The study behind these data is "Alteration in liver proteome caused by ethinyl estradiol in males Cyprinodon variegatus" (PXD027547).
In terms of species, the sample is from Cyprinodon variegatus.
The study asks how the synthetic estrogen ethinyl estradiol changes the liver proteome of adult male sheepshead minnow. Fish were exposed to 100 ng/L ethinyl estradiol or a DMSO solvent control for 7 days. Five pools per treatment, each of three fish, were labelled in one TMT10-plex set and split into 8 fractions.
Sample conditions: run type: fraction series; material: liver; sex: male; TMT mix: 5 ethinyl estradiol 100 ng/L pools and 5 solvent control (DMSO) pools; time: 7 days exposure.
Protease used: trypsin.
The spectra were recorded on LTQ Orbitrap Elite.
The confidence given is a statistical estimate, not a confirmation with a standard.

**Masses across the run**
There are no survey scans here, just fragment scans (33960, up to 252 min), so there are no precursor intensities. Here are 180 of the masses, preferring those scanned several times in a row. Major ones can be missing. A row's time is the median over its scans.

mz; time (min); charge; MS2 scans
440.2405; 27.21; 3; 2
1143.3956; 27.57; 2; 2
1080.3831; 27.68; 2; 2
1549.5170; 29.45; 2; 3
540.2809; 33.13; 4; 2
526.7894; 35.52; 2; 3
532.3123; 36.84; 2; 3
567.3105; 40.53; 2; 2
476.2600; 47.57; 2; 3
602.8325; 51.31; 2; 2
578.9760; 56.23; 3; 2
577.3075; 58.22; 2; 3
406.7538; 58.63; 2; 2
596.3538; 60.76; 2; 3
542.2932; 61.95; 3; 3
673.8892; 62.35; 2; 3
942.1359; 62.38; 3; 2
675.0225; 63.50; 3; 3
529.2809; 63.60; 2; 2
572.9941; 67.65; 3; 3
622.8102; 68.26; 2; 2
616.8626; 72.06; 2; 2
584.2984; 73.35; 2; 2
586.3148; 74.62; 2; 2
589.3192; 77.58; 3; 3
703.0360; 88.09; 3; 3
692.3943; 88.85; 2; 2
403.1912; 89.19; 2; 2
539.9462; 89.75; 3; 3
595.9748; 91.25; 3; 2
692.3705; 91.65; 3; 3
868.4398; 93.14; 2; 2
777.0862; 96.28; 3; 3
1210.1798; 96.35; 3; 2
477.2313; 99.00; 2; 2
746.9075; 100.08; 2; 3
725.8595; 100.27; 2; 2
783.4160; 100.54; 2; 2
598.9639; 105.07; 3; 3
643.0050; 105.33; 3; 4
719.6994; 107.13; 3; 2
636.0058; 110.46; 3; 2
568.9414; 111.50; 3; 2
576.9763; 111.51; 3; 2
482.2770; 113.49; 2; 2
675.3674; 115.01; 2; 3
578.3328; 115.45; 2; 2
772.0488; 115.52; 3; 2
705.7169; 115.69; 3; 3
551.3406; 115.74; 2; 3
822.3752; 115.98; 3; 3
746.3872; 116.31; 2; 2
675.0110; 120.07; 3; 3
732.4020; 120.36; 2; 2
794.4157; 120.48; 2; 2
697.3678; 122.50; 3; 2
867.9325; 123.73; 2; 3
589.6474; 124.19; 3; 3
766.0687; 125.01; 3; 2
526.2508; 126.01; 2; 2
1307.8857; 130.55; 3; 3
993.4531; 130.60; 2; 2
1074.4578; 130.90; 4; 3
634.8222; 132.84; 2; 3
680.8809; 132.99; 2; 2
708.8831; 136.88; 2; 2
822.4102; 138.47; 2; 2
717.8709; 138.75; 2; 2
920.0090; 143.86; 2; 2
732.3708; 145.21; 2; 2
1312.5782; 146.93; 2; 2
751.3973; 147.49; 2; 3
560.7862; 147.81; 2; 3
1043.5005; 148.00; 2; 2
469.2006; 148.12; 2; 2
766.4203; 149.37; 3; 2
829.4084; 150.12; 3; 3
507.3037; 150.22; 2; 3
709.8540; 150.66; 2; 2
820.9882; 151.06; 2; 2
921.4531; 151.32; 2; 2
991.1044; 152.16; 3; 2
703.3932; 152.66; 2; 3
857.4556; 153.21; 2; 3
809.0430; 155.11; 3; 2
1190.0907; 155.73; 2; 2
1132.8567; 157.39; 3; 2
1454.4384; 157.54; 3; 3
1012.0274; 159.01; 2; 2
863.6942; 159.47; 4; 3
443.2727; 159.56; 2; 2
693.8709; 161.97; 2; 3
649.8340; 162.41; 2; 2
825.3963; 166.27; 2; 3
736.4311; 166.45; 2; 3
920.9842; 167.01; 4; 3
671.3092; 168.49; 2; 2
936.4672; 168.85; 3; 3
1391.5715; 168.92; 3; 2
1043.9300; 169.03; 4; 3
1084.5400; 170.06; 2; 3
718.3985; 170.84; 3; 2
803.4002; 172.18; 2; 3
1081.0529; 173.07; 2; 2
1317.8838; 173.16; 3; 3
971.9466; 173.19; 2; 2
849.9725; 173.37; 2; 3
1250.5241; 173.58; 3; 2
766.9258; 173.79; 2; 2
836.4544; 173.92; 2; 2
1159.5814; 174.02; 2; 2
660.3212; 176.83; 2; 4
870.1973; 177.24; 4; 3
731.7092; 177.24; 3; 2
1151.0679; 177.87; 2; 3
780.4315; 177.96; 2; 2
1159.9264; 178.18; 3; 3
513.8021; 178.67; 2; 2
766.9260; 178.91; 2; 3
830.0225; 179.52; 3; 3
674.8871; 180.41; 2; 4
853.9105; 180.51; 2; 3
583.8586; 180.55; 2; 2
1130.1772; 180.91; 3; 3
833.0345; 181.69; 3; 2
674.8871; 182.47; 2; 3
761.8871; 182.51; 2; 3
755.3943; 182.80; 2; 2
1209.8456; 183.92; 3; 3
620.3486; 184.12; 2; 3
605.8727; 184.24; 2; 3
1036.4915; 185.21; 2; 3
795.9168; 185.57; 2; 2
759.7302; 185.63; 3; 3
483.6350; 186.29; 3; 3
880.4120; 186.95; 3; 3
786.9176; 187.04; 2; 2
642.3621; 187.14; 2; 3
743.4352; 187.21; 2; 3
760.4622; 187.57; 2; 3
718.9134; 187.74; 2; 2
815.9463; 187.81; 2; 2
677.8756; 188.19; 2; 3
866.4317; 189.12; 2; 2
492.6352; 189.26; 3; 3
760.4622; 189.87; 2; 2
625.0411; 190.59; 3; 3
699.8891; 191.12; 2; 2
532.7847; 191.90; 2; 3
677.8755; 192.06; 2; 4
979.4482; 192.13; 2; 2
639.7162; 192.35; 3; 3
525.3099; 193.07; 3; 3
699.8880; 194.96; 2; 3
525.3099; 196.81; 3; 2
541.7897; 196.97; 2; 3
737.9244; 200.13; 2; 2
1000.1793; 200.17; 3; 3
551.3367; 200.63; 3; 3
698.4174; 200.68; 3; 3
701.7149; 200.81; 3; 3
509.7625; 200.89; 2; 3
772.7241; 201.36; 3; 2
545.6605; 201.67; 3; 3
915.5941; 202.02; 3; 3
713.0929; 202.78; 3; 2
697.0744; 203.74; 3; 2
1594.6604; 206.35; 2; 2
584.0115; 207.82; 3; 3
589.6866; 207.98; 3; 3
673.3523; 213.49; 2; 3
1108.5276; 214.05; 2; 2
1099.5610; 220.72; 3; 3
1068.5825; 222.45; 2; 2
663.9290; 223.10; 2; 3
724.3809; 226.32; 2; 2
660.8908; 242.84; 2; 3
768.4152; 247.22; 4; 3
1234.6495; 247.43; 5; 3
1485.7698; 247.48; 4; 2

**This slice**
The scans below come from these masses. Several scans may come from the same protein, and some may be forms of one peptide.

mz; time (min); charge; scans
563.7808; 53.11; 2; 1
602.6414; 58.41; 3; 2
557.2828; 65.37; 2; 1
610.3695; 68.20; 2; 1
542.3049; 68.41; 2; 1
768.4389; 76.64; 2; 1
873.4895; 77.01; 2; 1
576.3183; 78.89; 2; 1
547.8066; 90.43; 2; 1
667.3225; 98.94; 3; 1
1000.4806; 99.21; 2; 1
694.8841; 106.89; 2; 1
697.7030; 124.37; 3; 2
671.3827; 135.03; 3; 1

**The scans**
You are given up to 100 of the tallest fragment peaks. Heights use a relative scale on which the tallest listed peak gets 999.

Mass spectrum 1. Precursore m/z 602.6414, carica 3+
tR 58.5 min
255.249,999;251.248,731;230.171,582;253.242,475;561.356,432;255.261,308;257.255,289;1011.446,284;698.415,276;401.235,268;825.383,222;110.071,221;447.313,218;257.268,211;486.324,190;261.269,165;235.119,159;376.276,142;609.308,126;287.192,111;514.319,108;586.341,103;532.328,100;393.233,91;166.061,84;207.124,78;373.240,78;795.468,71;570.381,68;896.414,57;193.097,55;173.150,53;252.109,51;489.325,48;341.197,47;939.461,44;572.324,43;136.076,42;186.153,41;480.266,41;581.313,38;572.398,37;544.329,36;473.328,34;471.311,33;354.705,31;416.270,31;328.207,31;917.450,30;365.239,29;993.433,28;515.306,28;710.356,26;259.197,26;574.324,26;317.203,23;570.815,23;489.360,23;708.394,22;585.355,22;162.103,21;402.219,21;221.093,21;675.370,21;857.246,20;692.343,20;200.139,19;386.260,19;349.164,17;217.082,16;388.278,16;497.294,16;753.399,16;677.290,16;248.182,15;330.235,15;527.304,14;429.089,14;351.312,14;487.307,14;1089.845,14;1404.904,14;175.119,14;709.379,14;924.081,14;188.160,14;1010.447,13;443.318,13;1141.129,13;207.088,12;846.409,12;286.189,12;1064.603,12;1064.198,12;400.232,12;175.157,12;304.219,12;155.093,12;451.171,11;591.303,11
Possible identities:
1. (+229.16)-YSETDADPHNAK(+229.16) 0.99
What each peak is: imm H = 110.07, imm Y = 136.08, cleaved tag = 230.17, y_4-NH3^2 = 341.20, internal PHN = 349.16, a_1 = 365.24, y_1 = 376.28, b_1 = 393.23, y_2 = 447.31, b_2 = 480.27, y_3-NH3 = 544.33, y_3 = 561.36, a_3 = 581.31, b_3-H2O = 591.30, b_3 = 609.31, b_4-H2O = 692.34, y_4 = 698.42, b_4 = 710.36, y_5 = 795.47, b_5 = 825.38, b_6 = 896.41, b_7-H2O = 993.43, b_7 = 1011.45

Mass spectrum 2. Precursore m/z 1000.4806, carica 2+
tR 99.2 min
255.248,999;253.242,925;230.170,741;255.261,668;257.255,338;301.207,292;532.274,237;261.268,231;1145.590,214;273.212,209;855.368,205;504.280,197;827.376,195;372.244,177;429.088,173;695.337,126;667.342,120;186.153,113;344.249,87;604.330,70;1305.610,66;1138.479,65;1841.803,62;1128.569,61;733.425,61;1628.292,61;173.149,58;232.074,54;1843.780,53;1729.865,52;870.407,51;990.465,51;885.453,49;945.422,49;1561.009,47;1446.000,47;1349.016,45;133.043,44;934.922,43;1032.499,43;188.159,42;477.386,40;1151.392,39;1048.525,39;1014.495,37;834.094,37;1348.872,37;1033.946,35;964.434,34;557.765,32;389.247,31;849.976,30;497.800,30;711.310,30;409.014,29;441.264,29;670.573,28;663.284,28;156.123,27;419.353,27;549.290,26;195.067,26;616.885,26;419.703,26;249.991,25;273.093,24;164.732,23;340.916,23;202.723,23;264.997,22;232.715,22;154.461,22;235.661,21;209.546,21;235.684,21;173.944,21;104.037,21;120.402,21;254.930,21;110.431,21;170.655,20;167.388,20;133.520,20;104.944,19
Possible identities:
1. (+229.16)-AAC(+57.02)YC(+57.02)PGEEK(+229.16)DEL 0.99
What each peak is: imm C(cam) = 133.04, cleaved tag = 230.17, a_1 = 273.21, b_1 = 301.21, a_2 = 344.25, b_2 = 372.24, a_3 = 504.28, b_3 = 532.27, a_4 = 667.34, b_4 = 695.34, y_4 = 733.43, a_5 = 827.38, b_5 = 855.37, b_11^2 = 870.41, internal PGEEK(+229.16)D = 885.45, b_12^2 = 934.92, y_7 = 1048.53, y_8-NH3 = 1128.57, b_8 = 1138.48, y_8 = 1145.59, y_9 = 1305.61

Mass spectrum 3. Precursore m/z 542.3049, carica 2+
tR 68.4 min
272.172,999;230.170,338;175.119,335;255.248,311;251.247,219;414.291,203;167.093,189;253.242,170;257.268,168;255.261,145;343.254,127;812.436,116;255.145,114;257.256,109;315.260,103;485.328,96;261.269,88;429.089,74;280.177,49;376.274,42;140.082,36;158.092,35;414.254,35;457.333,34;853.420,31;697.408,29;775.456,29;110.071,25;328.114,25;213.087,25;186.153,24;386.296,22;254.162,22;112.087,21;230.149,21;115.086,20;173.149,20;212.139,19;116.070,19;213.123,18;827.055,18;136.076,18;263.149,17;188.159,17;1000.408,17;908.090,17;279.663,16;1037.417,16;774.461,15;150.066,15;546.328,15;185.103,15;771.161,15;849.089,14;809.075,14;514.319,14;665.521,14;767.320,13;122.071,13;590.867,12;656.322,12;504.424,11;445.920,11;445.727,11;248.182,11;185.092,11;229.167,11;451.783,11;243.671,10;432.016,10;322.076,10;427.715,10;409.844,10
Possible identities:
1. (+229.16)-IAAPDDPR 0.98
What each peak is: imm R-NH3 = 112.09, y_1-NH3 = 158.09, y_1 = 175.12, internal PD-CO = 185.09, internal PD = 213.09, cleaved tag = 230.17, y_2-H2O = 254.16, y_2-NH3 = 255.15, y_2 = 272.17, a_1 = 315.26, internal PDD = 328.11, b_1 = 343.25, a_2 = 386.30, b_2 = 414.29, a_3 = 457.33, b_3 = 485.33, b_5 = 697.41, b_6 = 812.44

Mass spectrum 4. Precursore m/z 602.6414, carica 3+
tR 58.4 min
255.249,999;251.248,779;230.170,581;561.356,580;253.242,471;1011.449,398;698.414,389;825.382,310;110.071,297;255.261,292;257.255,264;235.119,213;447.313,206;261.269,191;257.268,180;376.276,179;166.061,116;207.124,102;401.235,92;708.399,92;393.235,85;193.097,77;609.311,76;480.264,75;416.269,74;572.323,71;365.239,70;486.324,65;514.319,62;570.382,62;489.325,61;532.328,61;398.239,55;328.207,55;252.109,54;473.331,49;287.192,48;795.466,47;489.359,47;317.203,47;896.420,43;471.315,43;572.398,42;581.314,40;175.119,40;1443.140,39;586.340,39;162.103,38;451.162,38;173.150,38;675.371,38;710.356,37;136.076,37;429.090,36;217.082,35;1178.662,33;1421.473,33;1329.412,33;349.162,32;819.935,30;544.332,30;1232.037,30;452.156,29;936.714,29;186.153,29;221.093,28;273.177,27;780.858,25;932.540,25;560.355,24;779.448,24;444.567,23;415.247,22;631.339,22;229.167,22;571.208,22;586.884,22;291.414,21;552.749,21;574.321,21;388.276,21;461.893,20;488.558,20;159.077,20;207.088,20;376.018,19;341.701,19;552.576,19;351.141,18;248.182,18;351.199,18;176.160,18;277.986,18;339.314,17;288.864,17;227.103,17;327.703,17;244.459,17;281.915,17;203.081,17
The same precursor as scan 1 and at about the same time. The peaks in common include scan 1's b_5, b_6, b_7, y_1, y_2, y_3, y_4 and y_5.
Possible identities:
1. (+229.16)-YSETDADPHNAK(+229.16) 0.99
What each peak is: imm H = 110.07, imm Y = 136.08, cleaved tag = 230.17, internal PHN = 349.16, a_1 = 365.24, y_1 = 376.28, b_1 = 393.24, y_5^2 = 398.24, y_2 = 447.31, b_2 = 480.26, y_3-NH3 = 544.33, y_3 = 561.36, a_3 = 581.31, b_3 = 609.31, y_4 = 698.41, b_4 = 710.36, y_5 = 795.47, b_5 = 825.38, b_6 = 896.42, b_7 = 1011.45

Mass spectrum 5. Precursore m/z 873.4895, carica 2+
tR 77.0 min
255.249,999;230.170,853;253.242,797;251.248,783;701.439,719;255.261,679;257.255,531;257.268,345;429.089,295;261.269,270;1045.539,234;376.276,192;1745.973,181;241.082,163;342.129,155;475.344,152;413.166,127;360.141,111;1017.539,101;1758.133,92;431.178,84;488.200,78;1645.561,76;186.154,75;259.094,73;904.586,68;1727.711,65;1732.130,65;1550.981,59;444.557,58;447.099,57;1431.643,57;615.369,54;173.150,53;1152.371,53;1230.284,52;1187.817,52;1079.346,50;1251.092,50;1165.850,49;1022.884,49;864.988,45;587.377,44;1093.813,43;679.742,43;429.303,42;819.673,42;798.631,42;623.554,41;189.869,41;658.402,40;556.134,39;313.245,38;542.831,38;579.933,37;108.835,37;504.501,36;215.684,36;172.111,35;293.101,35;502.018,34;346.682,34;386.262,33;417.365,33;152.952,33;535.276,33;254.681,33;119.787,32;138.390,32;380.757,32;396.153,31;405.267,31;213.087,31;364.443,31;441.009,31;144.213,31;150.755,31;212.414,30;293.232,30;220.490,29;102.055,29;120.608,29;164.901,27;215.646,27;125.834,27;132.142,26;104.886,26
Possible identities:
1. (+42.01)-SETAGEAK(+229.16)PEVK(+229.16) 0.99
What each peak is: a_1 = 102.06, cleaved tag = 230.17, b_2-H2O = 241.08, b_2 = 259.09, b_3-H2O = 342.13, b_3 = 360.14, y_1 = 376.28, b_4-H2O = 413.17, b_4 = 431.18, y_2 = 475.34, b_5 = 488.20, internal GEAK(+229.16) = 615.37, y_8^2 = 658.40, y_4 = 701.44, parent-NH3^2 = 864.99, a_8 = 1017.54, b_8 = 1045.54, parent = 1745.97

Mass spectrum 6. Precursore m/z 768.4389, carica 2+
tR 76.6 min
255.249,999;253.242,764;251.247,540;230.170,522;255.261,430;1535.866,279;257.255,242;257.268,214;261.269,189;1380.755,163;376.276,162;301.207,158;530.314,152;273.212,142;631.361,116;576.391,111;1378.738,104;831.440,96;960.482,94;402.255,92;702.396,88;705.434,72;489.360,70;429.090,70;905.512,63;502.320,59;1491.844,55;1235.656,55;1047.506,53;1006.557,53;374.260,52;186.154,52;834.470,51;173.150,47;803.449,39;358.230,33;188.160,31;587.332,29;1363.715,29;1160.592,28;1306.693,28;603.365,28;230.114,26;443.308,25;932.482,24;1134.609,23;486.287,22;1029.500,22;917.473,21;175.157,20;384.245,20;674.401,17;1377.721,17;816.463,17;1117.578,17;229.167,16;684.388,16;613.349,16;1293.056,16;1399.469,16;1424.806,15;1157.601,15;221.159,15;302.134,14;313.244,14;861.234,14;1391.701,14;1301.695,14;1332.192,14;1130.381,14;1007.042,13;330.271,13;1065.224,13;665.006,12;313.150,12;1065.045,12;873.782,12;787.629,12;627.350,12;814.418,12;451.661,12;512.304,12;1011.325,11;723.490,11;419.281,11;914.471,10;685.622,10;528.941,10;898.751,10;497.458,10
Possible identities:
1. (+229.16)-ATQTAEESLK(+229.16) 0.99
What each peak is: cleaved tag = 230.17, a_1 = 273.21, b_1 = 301.21, internal TAE = 302.13, a_2 = 374.26, y_1 = 376.28, b_2-H2O = 384.25, b_2 = 402.26, y_2 = 489.36, a_3 = 502.32, b_3-H2O = 512.30, b_3 = 530.31, y_3 = 576.39, a_4 = 603.37, b_4-H2O = 613.35, b_4 = 631.36, a_5 = 674.40, b_5-H2O = 684.39, b_5 = 702.40, y_4 = 705.43, a_6 = 803.45, b_6-NH3 = 814.42, y_5-H2O = 816.46, b_6 = 831.44, y_5 = 834.47, y_6 = 905.51, a_7 = 932.48, b_7 = 960.48, y_7 = 1006.56, b_8-H2O = 1029.50, b_8 = 1047.51, y_8 = 1134.61, b_9 = 1160.59, y_9 = 1235.66, parent = 1535.87

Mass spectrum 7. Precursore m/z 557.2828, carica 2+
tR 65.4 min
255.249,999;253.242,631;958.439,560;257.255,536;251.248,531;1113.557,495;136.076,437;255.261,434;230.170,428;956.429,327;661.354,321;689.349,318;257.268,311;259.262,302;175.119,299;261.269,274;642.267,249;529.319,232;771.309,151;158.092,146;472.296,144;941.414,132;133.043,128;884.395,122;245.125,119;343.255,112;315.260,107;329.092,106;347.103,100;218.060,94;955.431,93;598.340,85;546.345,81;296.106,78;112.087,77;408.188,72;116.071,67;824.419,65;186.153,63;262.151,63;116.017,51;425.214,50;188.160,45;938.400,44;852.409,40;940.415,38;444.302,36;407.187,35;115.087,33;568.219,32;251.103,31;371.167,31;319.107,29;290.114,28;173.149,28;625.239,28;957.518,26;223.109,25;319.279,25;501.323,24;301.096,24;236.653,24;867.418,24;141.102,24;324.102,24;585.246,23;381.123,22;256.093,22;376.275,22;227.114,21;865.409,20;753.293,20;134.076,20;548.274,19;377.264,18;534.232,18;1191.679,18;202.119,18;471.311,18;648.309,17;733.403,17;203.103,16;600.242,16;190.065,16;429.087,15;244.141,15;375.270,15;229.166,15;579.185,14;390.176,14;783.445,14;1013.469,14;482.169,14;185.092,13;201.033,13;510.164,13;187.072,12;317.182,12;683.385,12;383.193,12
Possible identities:
1. (+229.16)-LEGC(+57.02)YSR 0.99
What each peak is: imm R-NH3 = 112.09, imm C(cam) = 133.04, imm Y = 136.08, y_1-NH3 = 158.09, y_1 = 175.12, cleaved tag = 230.17, y_2-H2O = 244.14, y_2-NH3 = 245.13, y_2 = 262.15, a_1 = 315.26, internal EGC(+57.02)-H2O = 329.09, b_1 = 343.26, internal EGC(+57.02) = 347.10, internal GC(+57.02)Y = 381.12, y_3-NH3 = 408.19, y_3 = 425.21, a_2 = 444.30, b_2 = 472.30, a_3 = 501.32, internal EGC(+57.02)Y = 510.16, b_3 = 529.32, parent-H2O^2 = 548.27, y_4-NH3 = 568.22, y_4 = 585.25, y_5-NH3 = 625.24, y_5 = 642.27, a_4 = 661.35, b_4 = 689.35, y_6-H2O = 753.29, y_6 = 771.31, a_5 = 824.42, b_5 = 852.41, parent = 1113.56

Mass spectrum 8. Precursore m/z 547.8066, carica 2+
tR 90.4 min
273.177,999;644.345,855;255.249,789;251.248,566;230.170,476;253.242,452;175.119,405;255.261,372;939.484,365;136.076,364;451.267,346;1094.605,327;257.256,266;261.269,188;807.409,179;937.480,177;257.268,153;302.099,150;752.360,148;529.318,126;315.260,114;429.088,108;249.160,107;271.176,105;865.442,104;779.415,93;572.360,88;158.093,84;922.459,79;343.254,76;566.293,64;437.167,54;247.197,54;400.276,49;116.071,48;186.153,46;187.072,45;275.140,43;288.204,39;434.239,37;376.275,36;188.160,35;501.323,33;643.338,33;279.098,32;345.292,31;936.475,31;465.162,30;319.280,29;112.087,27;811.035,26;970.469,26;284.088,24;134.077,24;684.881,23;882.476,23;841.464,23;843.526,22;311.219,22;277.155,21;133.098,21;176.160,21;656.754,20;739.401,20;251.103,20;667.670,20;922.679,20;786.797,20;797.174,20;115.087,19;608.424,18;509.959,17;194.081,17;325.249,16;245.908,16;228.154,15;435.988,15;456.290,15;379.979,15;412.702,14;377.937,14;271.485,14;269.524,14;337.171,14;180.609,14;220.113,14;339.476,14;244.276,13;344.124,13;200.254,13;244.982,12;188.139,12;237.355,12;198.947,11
Possible identities:
1. (+229.16)-IGEDYIR 0.95
What each peak is: imm R-NH3 = 112.09, imm Y = 136.08, y_1-NH3 = 158.09, y_1 = 175.12, cleaved tag = 230.17, y_2-NH3 = 271.18, y_4-NH3^2 = 275.14, internal GED-H2O = 284.09, y_2 = 288.20, internal GED = 302.10, a_1 = 315.26, b_1 = 343.25, b_2 = 400.28, y_3-NH3 = 434.24, y_3 = 451.27, internal GEDY = 465.16, a_3 = 501.32, b_3 = 529.32, y_4 = 566.29, b_4 = 644.35, y_6 = 752.36, a_5 = 779.42, b_5 = 807.41, parent = 1094.61

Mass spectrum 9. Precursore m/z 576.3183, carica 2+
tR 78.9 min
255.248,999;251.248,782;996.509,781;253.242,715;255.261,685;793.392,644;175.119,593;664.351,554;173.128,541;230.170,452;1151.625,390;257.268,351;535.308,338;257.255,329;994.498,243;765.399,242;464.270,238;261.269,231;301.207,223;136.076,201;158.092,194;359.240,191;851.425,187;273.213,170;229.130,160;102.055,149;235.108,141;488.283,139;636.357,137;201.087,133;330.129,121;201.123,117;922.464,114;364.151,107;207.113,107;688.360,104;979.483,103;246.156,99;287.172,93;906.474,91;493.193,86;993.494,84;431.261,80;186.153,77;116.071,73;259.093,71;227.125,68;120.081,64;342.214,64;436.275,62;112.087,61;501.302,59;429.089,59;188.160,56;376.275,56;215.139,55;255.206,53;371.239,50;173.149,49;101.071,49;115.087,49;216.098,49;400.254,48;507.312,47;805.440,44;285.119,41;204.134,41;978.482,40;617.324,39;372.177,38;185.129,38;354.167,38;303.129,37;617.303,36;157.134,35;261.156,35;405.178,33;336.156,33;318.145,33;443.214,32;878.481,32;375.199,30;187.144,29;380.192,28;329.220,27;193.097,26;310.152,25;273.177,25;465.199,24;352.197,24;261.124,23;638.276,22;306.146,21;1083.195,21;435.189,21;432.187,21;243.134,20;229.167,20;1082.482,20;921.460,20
Possible identities:
1. (+229.16)-AYAEELAR 0.99
What each peak is: imm E = 102.06, imm R-NH3 = 112.09, imm Y = 136.08, y_1-NH3 = 158.09, y_1 = 175.12, y_2-NH3 = 229.13, cleaved tag = 230.17, y_2 = 246.16, a_1 = 273.21, b_1 = 301.21, internal AEE = 330.13, y_3-NH3 = 342.21, internal EEL-H2O = 354.17, y_3 = 359.24, internal YAE = 364.15, internal EEL = 372.18, a_2 = 436.28, internal AEEL = 443.21, b_2 = 464.27, y_4 = 488.28, internal YAEE = 493.19, a_3 = 507.31, b_3 = 535.31, y_5 = 617.32, a_4 = 636.36, b_4 = 664.35, y_6 = 688.36, a_5 = 765.40, b_5 = 793.39, y_7 = 851.43, a_6 = 878.48, b_6 = 906.47, parent = 1151.63

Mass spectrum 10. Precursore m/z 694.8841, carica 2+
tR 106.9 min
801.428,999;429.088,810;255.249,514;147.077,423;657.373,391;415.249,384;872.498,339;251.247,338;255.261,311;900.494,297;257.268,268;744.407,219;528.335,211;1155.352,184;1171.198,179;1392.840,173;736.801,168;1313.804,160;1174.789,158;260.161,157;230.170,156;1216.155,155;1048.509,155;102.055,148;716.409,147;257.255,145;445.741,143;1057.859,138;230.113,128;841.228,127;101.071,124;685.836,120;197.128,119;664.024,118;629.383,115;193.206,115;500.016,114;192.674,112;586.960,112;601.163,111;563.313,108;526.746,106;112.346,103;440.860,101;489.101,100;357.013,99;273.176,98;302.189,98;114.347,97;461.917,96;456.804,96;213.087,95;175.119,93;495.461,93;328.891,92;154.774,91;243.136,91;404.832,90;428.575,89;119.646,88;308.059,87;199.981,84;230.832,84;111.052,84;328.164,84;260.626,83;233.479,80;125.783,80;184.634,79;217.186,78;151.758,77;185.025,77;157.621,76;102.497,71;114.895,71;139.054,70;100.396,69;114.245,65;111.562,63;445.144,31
Possible identities:
1. (+229.16)-GQLESGVTQLQ 0.99
What each peak is: imm Q = 101.07, imm E = 102.06, y_1 = 147.08, cleaved tag = 230.17, y_2-NH3 = 243.14, y_2 = 260.16, b_2 = 415.25, b_3 = 528.34, a_4 = 629.38, b_4 = 657.37, a_5 = 716.41, b_5 = 744.41, b_6 = 801.43, a_7 = 872.50, b_7 = 900.49

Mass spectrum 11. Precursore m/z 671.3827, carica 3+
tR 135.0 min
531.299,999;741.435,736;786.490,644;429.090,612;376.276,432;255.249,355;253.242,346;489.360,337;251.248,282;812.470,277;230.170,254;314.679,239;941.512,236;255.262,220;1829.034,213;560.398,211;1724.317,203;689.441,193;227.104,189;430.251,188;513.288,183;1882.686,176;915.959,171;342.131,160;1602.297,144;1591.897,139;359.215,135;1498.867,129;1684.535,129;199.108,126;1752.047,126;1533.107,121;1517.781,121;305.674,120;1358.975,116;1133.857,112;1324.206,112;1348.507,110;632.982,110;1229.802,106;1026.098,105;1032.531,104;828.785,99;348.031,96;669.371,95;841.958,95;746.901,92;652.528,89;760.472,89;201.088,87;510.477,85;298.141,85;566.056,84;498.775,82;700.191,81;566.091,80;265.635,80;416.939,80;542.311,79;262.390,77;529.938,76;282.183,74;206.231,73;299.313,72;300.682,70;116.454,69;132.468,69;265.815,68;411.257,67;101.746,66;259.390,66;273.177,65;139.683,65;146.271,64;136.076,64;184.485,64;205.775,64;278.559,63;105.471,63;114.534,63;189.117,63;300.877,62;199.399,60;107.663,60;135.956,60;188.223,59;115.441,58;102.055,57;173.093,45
Possible identities:
1. (+229.16)-EATPLAEAVDPEALK(+229.16) 0.99
What each peak is: imm E = 102.06, cleaved tag = 230.17, internal PLA = 282.18, internal PEA = 298.14, internal DPE = 342.13, b_1 = 359.22, y_1 = 376.28, b_2 = 430.25, y_2 = 489.36, b_3-H2O = 513.29, b_3 = 531.30, y_3 = 560.40, y_4 = 689.44, b_5 = 741.44, y_5 = 786.49, b_6 = 812.47, b_7 = 941.51

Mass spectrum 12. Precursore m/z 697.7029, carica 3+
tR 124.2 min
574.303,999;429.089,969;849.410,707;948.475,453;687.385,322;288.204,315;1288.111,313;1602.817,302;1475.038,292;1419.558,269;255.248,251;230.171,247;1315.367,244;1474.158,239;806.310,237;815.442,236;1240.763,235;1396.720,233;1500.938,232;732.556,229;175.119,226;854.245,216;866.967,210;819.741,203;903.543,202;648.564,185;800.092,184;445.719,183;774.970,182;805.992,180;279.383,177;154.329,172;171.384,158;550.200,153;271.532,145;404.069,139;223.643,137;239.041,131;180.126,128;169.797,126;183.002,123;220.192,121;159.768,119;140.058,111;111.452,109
Possible identities:
1. (+229.16)-SQEIQQSLVPYGEDLR 0.90
What each peak is: y_1 = 175.12, cleaved tag = 230.17, y_2 = 288.20, b_3 = 574.30, b_4 = 687.39, b_5 = 815.44, y_7 = 849.41, y_8 = 948.48

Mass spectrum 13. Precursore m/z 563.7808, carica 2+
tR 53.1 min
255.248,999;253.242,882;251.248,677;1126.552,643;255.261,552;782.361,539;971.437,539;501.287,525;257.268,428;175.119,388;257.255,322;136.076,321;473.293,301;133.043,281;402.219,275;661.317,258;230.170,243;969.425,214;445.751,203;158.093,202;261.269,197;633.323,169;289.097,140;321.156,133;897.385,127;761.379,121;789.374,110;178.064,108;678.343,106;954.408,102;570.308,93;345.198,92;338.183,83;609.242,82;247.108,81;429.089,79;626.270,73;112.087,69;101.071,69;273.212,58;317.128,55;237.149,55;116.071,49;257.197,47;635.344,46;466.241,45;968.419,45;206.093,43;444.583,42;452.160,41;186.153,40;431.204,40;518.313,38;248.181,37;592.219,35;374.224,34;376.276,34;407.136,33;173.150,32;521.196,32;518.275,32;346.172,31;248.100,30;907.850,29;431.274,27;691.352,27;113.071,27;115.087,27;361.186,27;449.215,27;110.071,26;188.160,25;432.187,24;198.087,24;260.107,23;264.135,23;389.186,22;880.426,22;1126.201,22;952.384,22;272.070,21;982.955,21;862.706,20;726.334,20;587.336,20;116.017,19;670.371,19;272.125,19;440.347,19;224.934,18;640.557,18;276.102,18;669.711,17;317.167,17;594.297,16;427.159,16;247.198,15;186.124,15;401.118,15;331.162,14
Possible identities:
1. (+229.16)-DGVC(+57.02)QYR 0.99
What each peak is: imm Q = 101.07, imm R-NH3 = 112.09, imm C(cam) = 133.04, imm Y = 136.08, y_1-NH3 = 158.09, y_1 = 175.12, cleaved tag = 230.17, internal GVC(+57.02) = 317.13, y_2-NH3 = 321.16, y_2 = 338.18, b_1 = 345.20, a_2 = 374.22, b_2 = 402.22, y_3-NH3 = 449.22, internal C(+57.02)QY = 452.16, y_3 = 466.24, a_3 = 473.29, b_3 = 501.29, y_4-NH3 = 609.24, y_4 = 626.27, a_4 = 633.32, b_4 = 661.32, a_5 = 761.38, y_6 = 782.36, b_5 = 789.37, parent = 1126.55

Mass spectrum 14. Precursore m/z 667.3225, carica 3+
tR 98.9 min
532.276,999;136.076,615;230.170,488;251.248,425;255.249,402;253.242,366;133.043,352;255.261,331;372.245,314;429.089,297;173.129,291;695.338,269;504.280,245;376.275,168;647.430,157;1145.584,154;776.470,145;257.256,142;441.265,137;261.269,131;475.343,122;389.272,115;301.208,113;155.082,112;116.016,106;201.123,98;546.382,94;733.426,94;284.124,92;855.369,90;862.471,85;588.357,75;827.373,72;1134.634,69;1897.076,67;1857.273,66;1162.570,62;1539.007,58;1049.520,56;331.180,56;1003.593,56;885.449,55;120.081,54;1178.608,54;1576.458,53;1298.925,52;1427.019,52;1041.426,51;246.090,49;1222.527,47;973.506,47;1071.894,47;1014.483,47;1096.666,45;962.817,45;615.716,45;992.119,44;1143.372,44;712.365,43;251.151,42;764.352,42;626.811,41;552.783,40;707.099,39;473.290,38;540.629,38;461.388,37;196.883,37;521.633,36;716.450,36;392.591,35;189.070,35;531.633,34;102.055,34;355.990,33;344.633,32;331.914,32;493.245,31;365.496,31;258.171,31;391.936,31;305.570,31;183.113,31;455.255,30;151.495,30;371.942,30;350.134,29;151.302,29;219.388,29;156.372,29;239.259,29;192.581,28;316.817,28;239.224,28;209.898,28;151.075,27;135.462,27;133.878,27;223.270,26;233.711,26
The same neutral mass as scan 2, at another charge and at about the same time. The peaks in common include scan 2's b_1, b_2, b_3, b_4, b_5, y_4 and y_8.
Possible identities:
1. (+229.16)-AAC(+57.02)YC(+57.02)PGEEK(+229.16)DEL 0.99
What each peak is: imm E = 102.06, imm C(cam) = 133.04, imm Y = 136.08, cleaved tag = 230.17, internal PGE = 284.12, b_1 = 301.21, b_2 = 372.25, a_3 = 504.28, b_3 = 532.28, b_4 = 695.34, y_4 = 733.43, a_5 = 827.37, b_5 = 855.37, y_5 = 862.47, internal PGEEK(+229.16)D = 885.45, y_6-H2O = 973.51, y_8 = 1145.58

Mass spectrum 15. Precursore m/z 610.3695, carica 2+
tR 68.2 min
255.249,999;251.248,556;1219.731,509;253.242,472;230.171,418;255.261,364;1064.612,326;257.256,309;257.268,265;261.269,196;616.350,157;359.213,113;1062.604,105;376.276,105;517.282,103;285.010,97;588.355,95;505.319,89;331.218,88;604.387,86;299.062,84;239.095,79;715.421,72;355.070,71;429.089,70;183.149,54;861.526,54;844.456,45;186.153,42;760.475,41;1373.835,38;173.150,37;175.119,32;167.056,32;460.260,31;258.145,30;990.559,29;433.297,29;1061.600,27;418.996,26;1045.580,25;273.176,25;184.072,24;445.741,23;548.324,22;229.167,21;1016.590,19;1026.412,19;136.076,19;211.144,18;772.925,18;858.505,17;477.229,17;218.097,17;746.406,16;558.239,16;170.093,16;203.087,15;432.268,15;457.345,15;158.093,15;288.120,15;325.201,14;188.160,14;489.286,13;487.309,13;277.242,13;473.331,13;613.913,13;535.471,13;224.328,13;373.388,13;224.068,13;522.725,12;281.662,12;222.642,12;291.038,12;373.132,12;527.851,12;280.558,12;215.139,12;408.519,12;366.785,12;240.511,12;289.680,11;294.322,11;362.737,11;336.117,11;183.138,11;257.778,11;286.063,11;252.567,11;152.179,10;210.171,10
Possible identities:
1. (+229.16)-ETGVVEK(+229.16) 0.70
What each peak is: cleaved tag = 230.17, a_1 = 331.22, b_1 = 359.21, y_1 = 376.28, a_2 = 432.27, b_2 = 460.26, y_2-H2O = 487.31, a_3 = 489.29, y_2 = 505.32, b_3 = 517.28, a_4 = 588.36, y_3 = 604.39, b_4 = 616.35, b_5 = 715.42, y_5 = 760.48, b_6 = 844.46, y_6 = 861.53, parent = 1219.73

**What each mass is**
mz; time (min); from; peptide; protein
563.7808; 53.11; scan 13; (+229.16)-DGVC(+57.02)QYR; Group XIIB secretory phospholipase A2-like protein (A0A3Q2CL93)
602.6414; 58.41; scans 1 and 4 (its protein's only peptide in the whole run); (+229.16)-YSETDADPHNAK(+229.16); Stearoyl-CoA desaturase b (A0A3Q2D323) (rests on one peptide)
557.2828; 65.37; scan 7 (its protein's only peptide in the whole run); (+229.16)-LEGC(+57.02)YSR; Large ribosomal subunit protein eL33 (A0A3Q2G7M4) (rests on one peptide)
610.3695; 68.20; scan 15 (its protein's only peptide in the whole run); (+229.16)-ETGVVEK(+229.16) (uncertain); Cold shock domain-containing protein E1 (A0A3Q2C723), if the peptide is right (rests on one peptide)
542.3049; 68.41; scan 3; (+229.16)-IAAPDDPR; Alpha-1,4 glucan phosphorylase (A0A3Q2DNK6)
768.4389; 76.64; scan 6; (+229.16)-ATQTAEESLK(+229.16); Apolipoprotein A-IV (A0A3Q2CTA7)
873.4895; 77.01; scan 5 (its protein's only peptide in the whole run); (+42.01)-SETAGEAK(+229.16)PEVK(+229.16); Adenosylhomocysteinase like 1 (A0A3Q2CCV2) (rests on one peptide)
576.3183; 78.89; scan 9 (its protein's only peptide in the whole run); (+229.16)-AYAEELAR; Hydroxysteroid (17-beta) dehydrogenase 12b (A0A3Q2CDU9) (rests on one peptide)
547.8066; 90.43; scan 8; (+229.16)-IGEDYIR; Alpha-1,4 glucan phosphorylase (A0A3Q2DNK6)
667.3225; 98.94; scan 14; (+229.16)-AAC(+57.02)YC(+57.02)PGEEK(+229.16)DEL; Group XIIB secretory phospholipase A2-like protein (A0A3Q2CL93)
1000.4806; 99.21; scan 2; (+229.16)-AAC(+57.02)YC(+57.02)PGEEK(+229.16)DEL; Group XIIB secretory phospholipase A2-like protein (A0A3Q2CL93)
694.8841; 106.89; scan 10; (+229.16)-GQLESGVTQLQ; Apolipoprotein A-IV (A0A3Q2CTA7)
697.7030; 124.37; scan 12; (+229.16)-SQEIQQSLVPYGEDLR; Apolipoprotein A-IV (A0A3Q2CTA7)
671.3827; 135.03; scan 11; (+229.16)-EATPLAEAVDPEALK(+229.16); Apolipoprotein A-IV (A0A3Q2CTA7)

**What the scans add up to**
- Scans 2, 13 and 14: 2 peptides of Group XIIB secretory phospholipase A2-like protein (A0A3Q2CL93). These scans cover residues 78-84 and 199-211 of its 211 residues.
- Scans 3 and 8: 2 peptides of Alpha-1,4 glucan phosphorylase (A0A3Q2DNK6). These scans cover residues 467-473 and 794-801 of its 801 residues.
- Scans 6, 10, 11 and 12: 4 peptides of Apolipoprotein A-IV (A0A3Q2CTA7). These scans cover residues 41-50, 137-151, 163-173 and 213-228 of its 254 residues.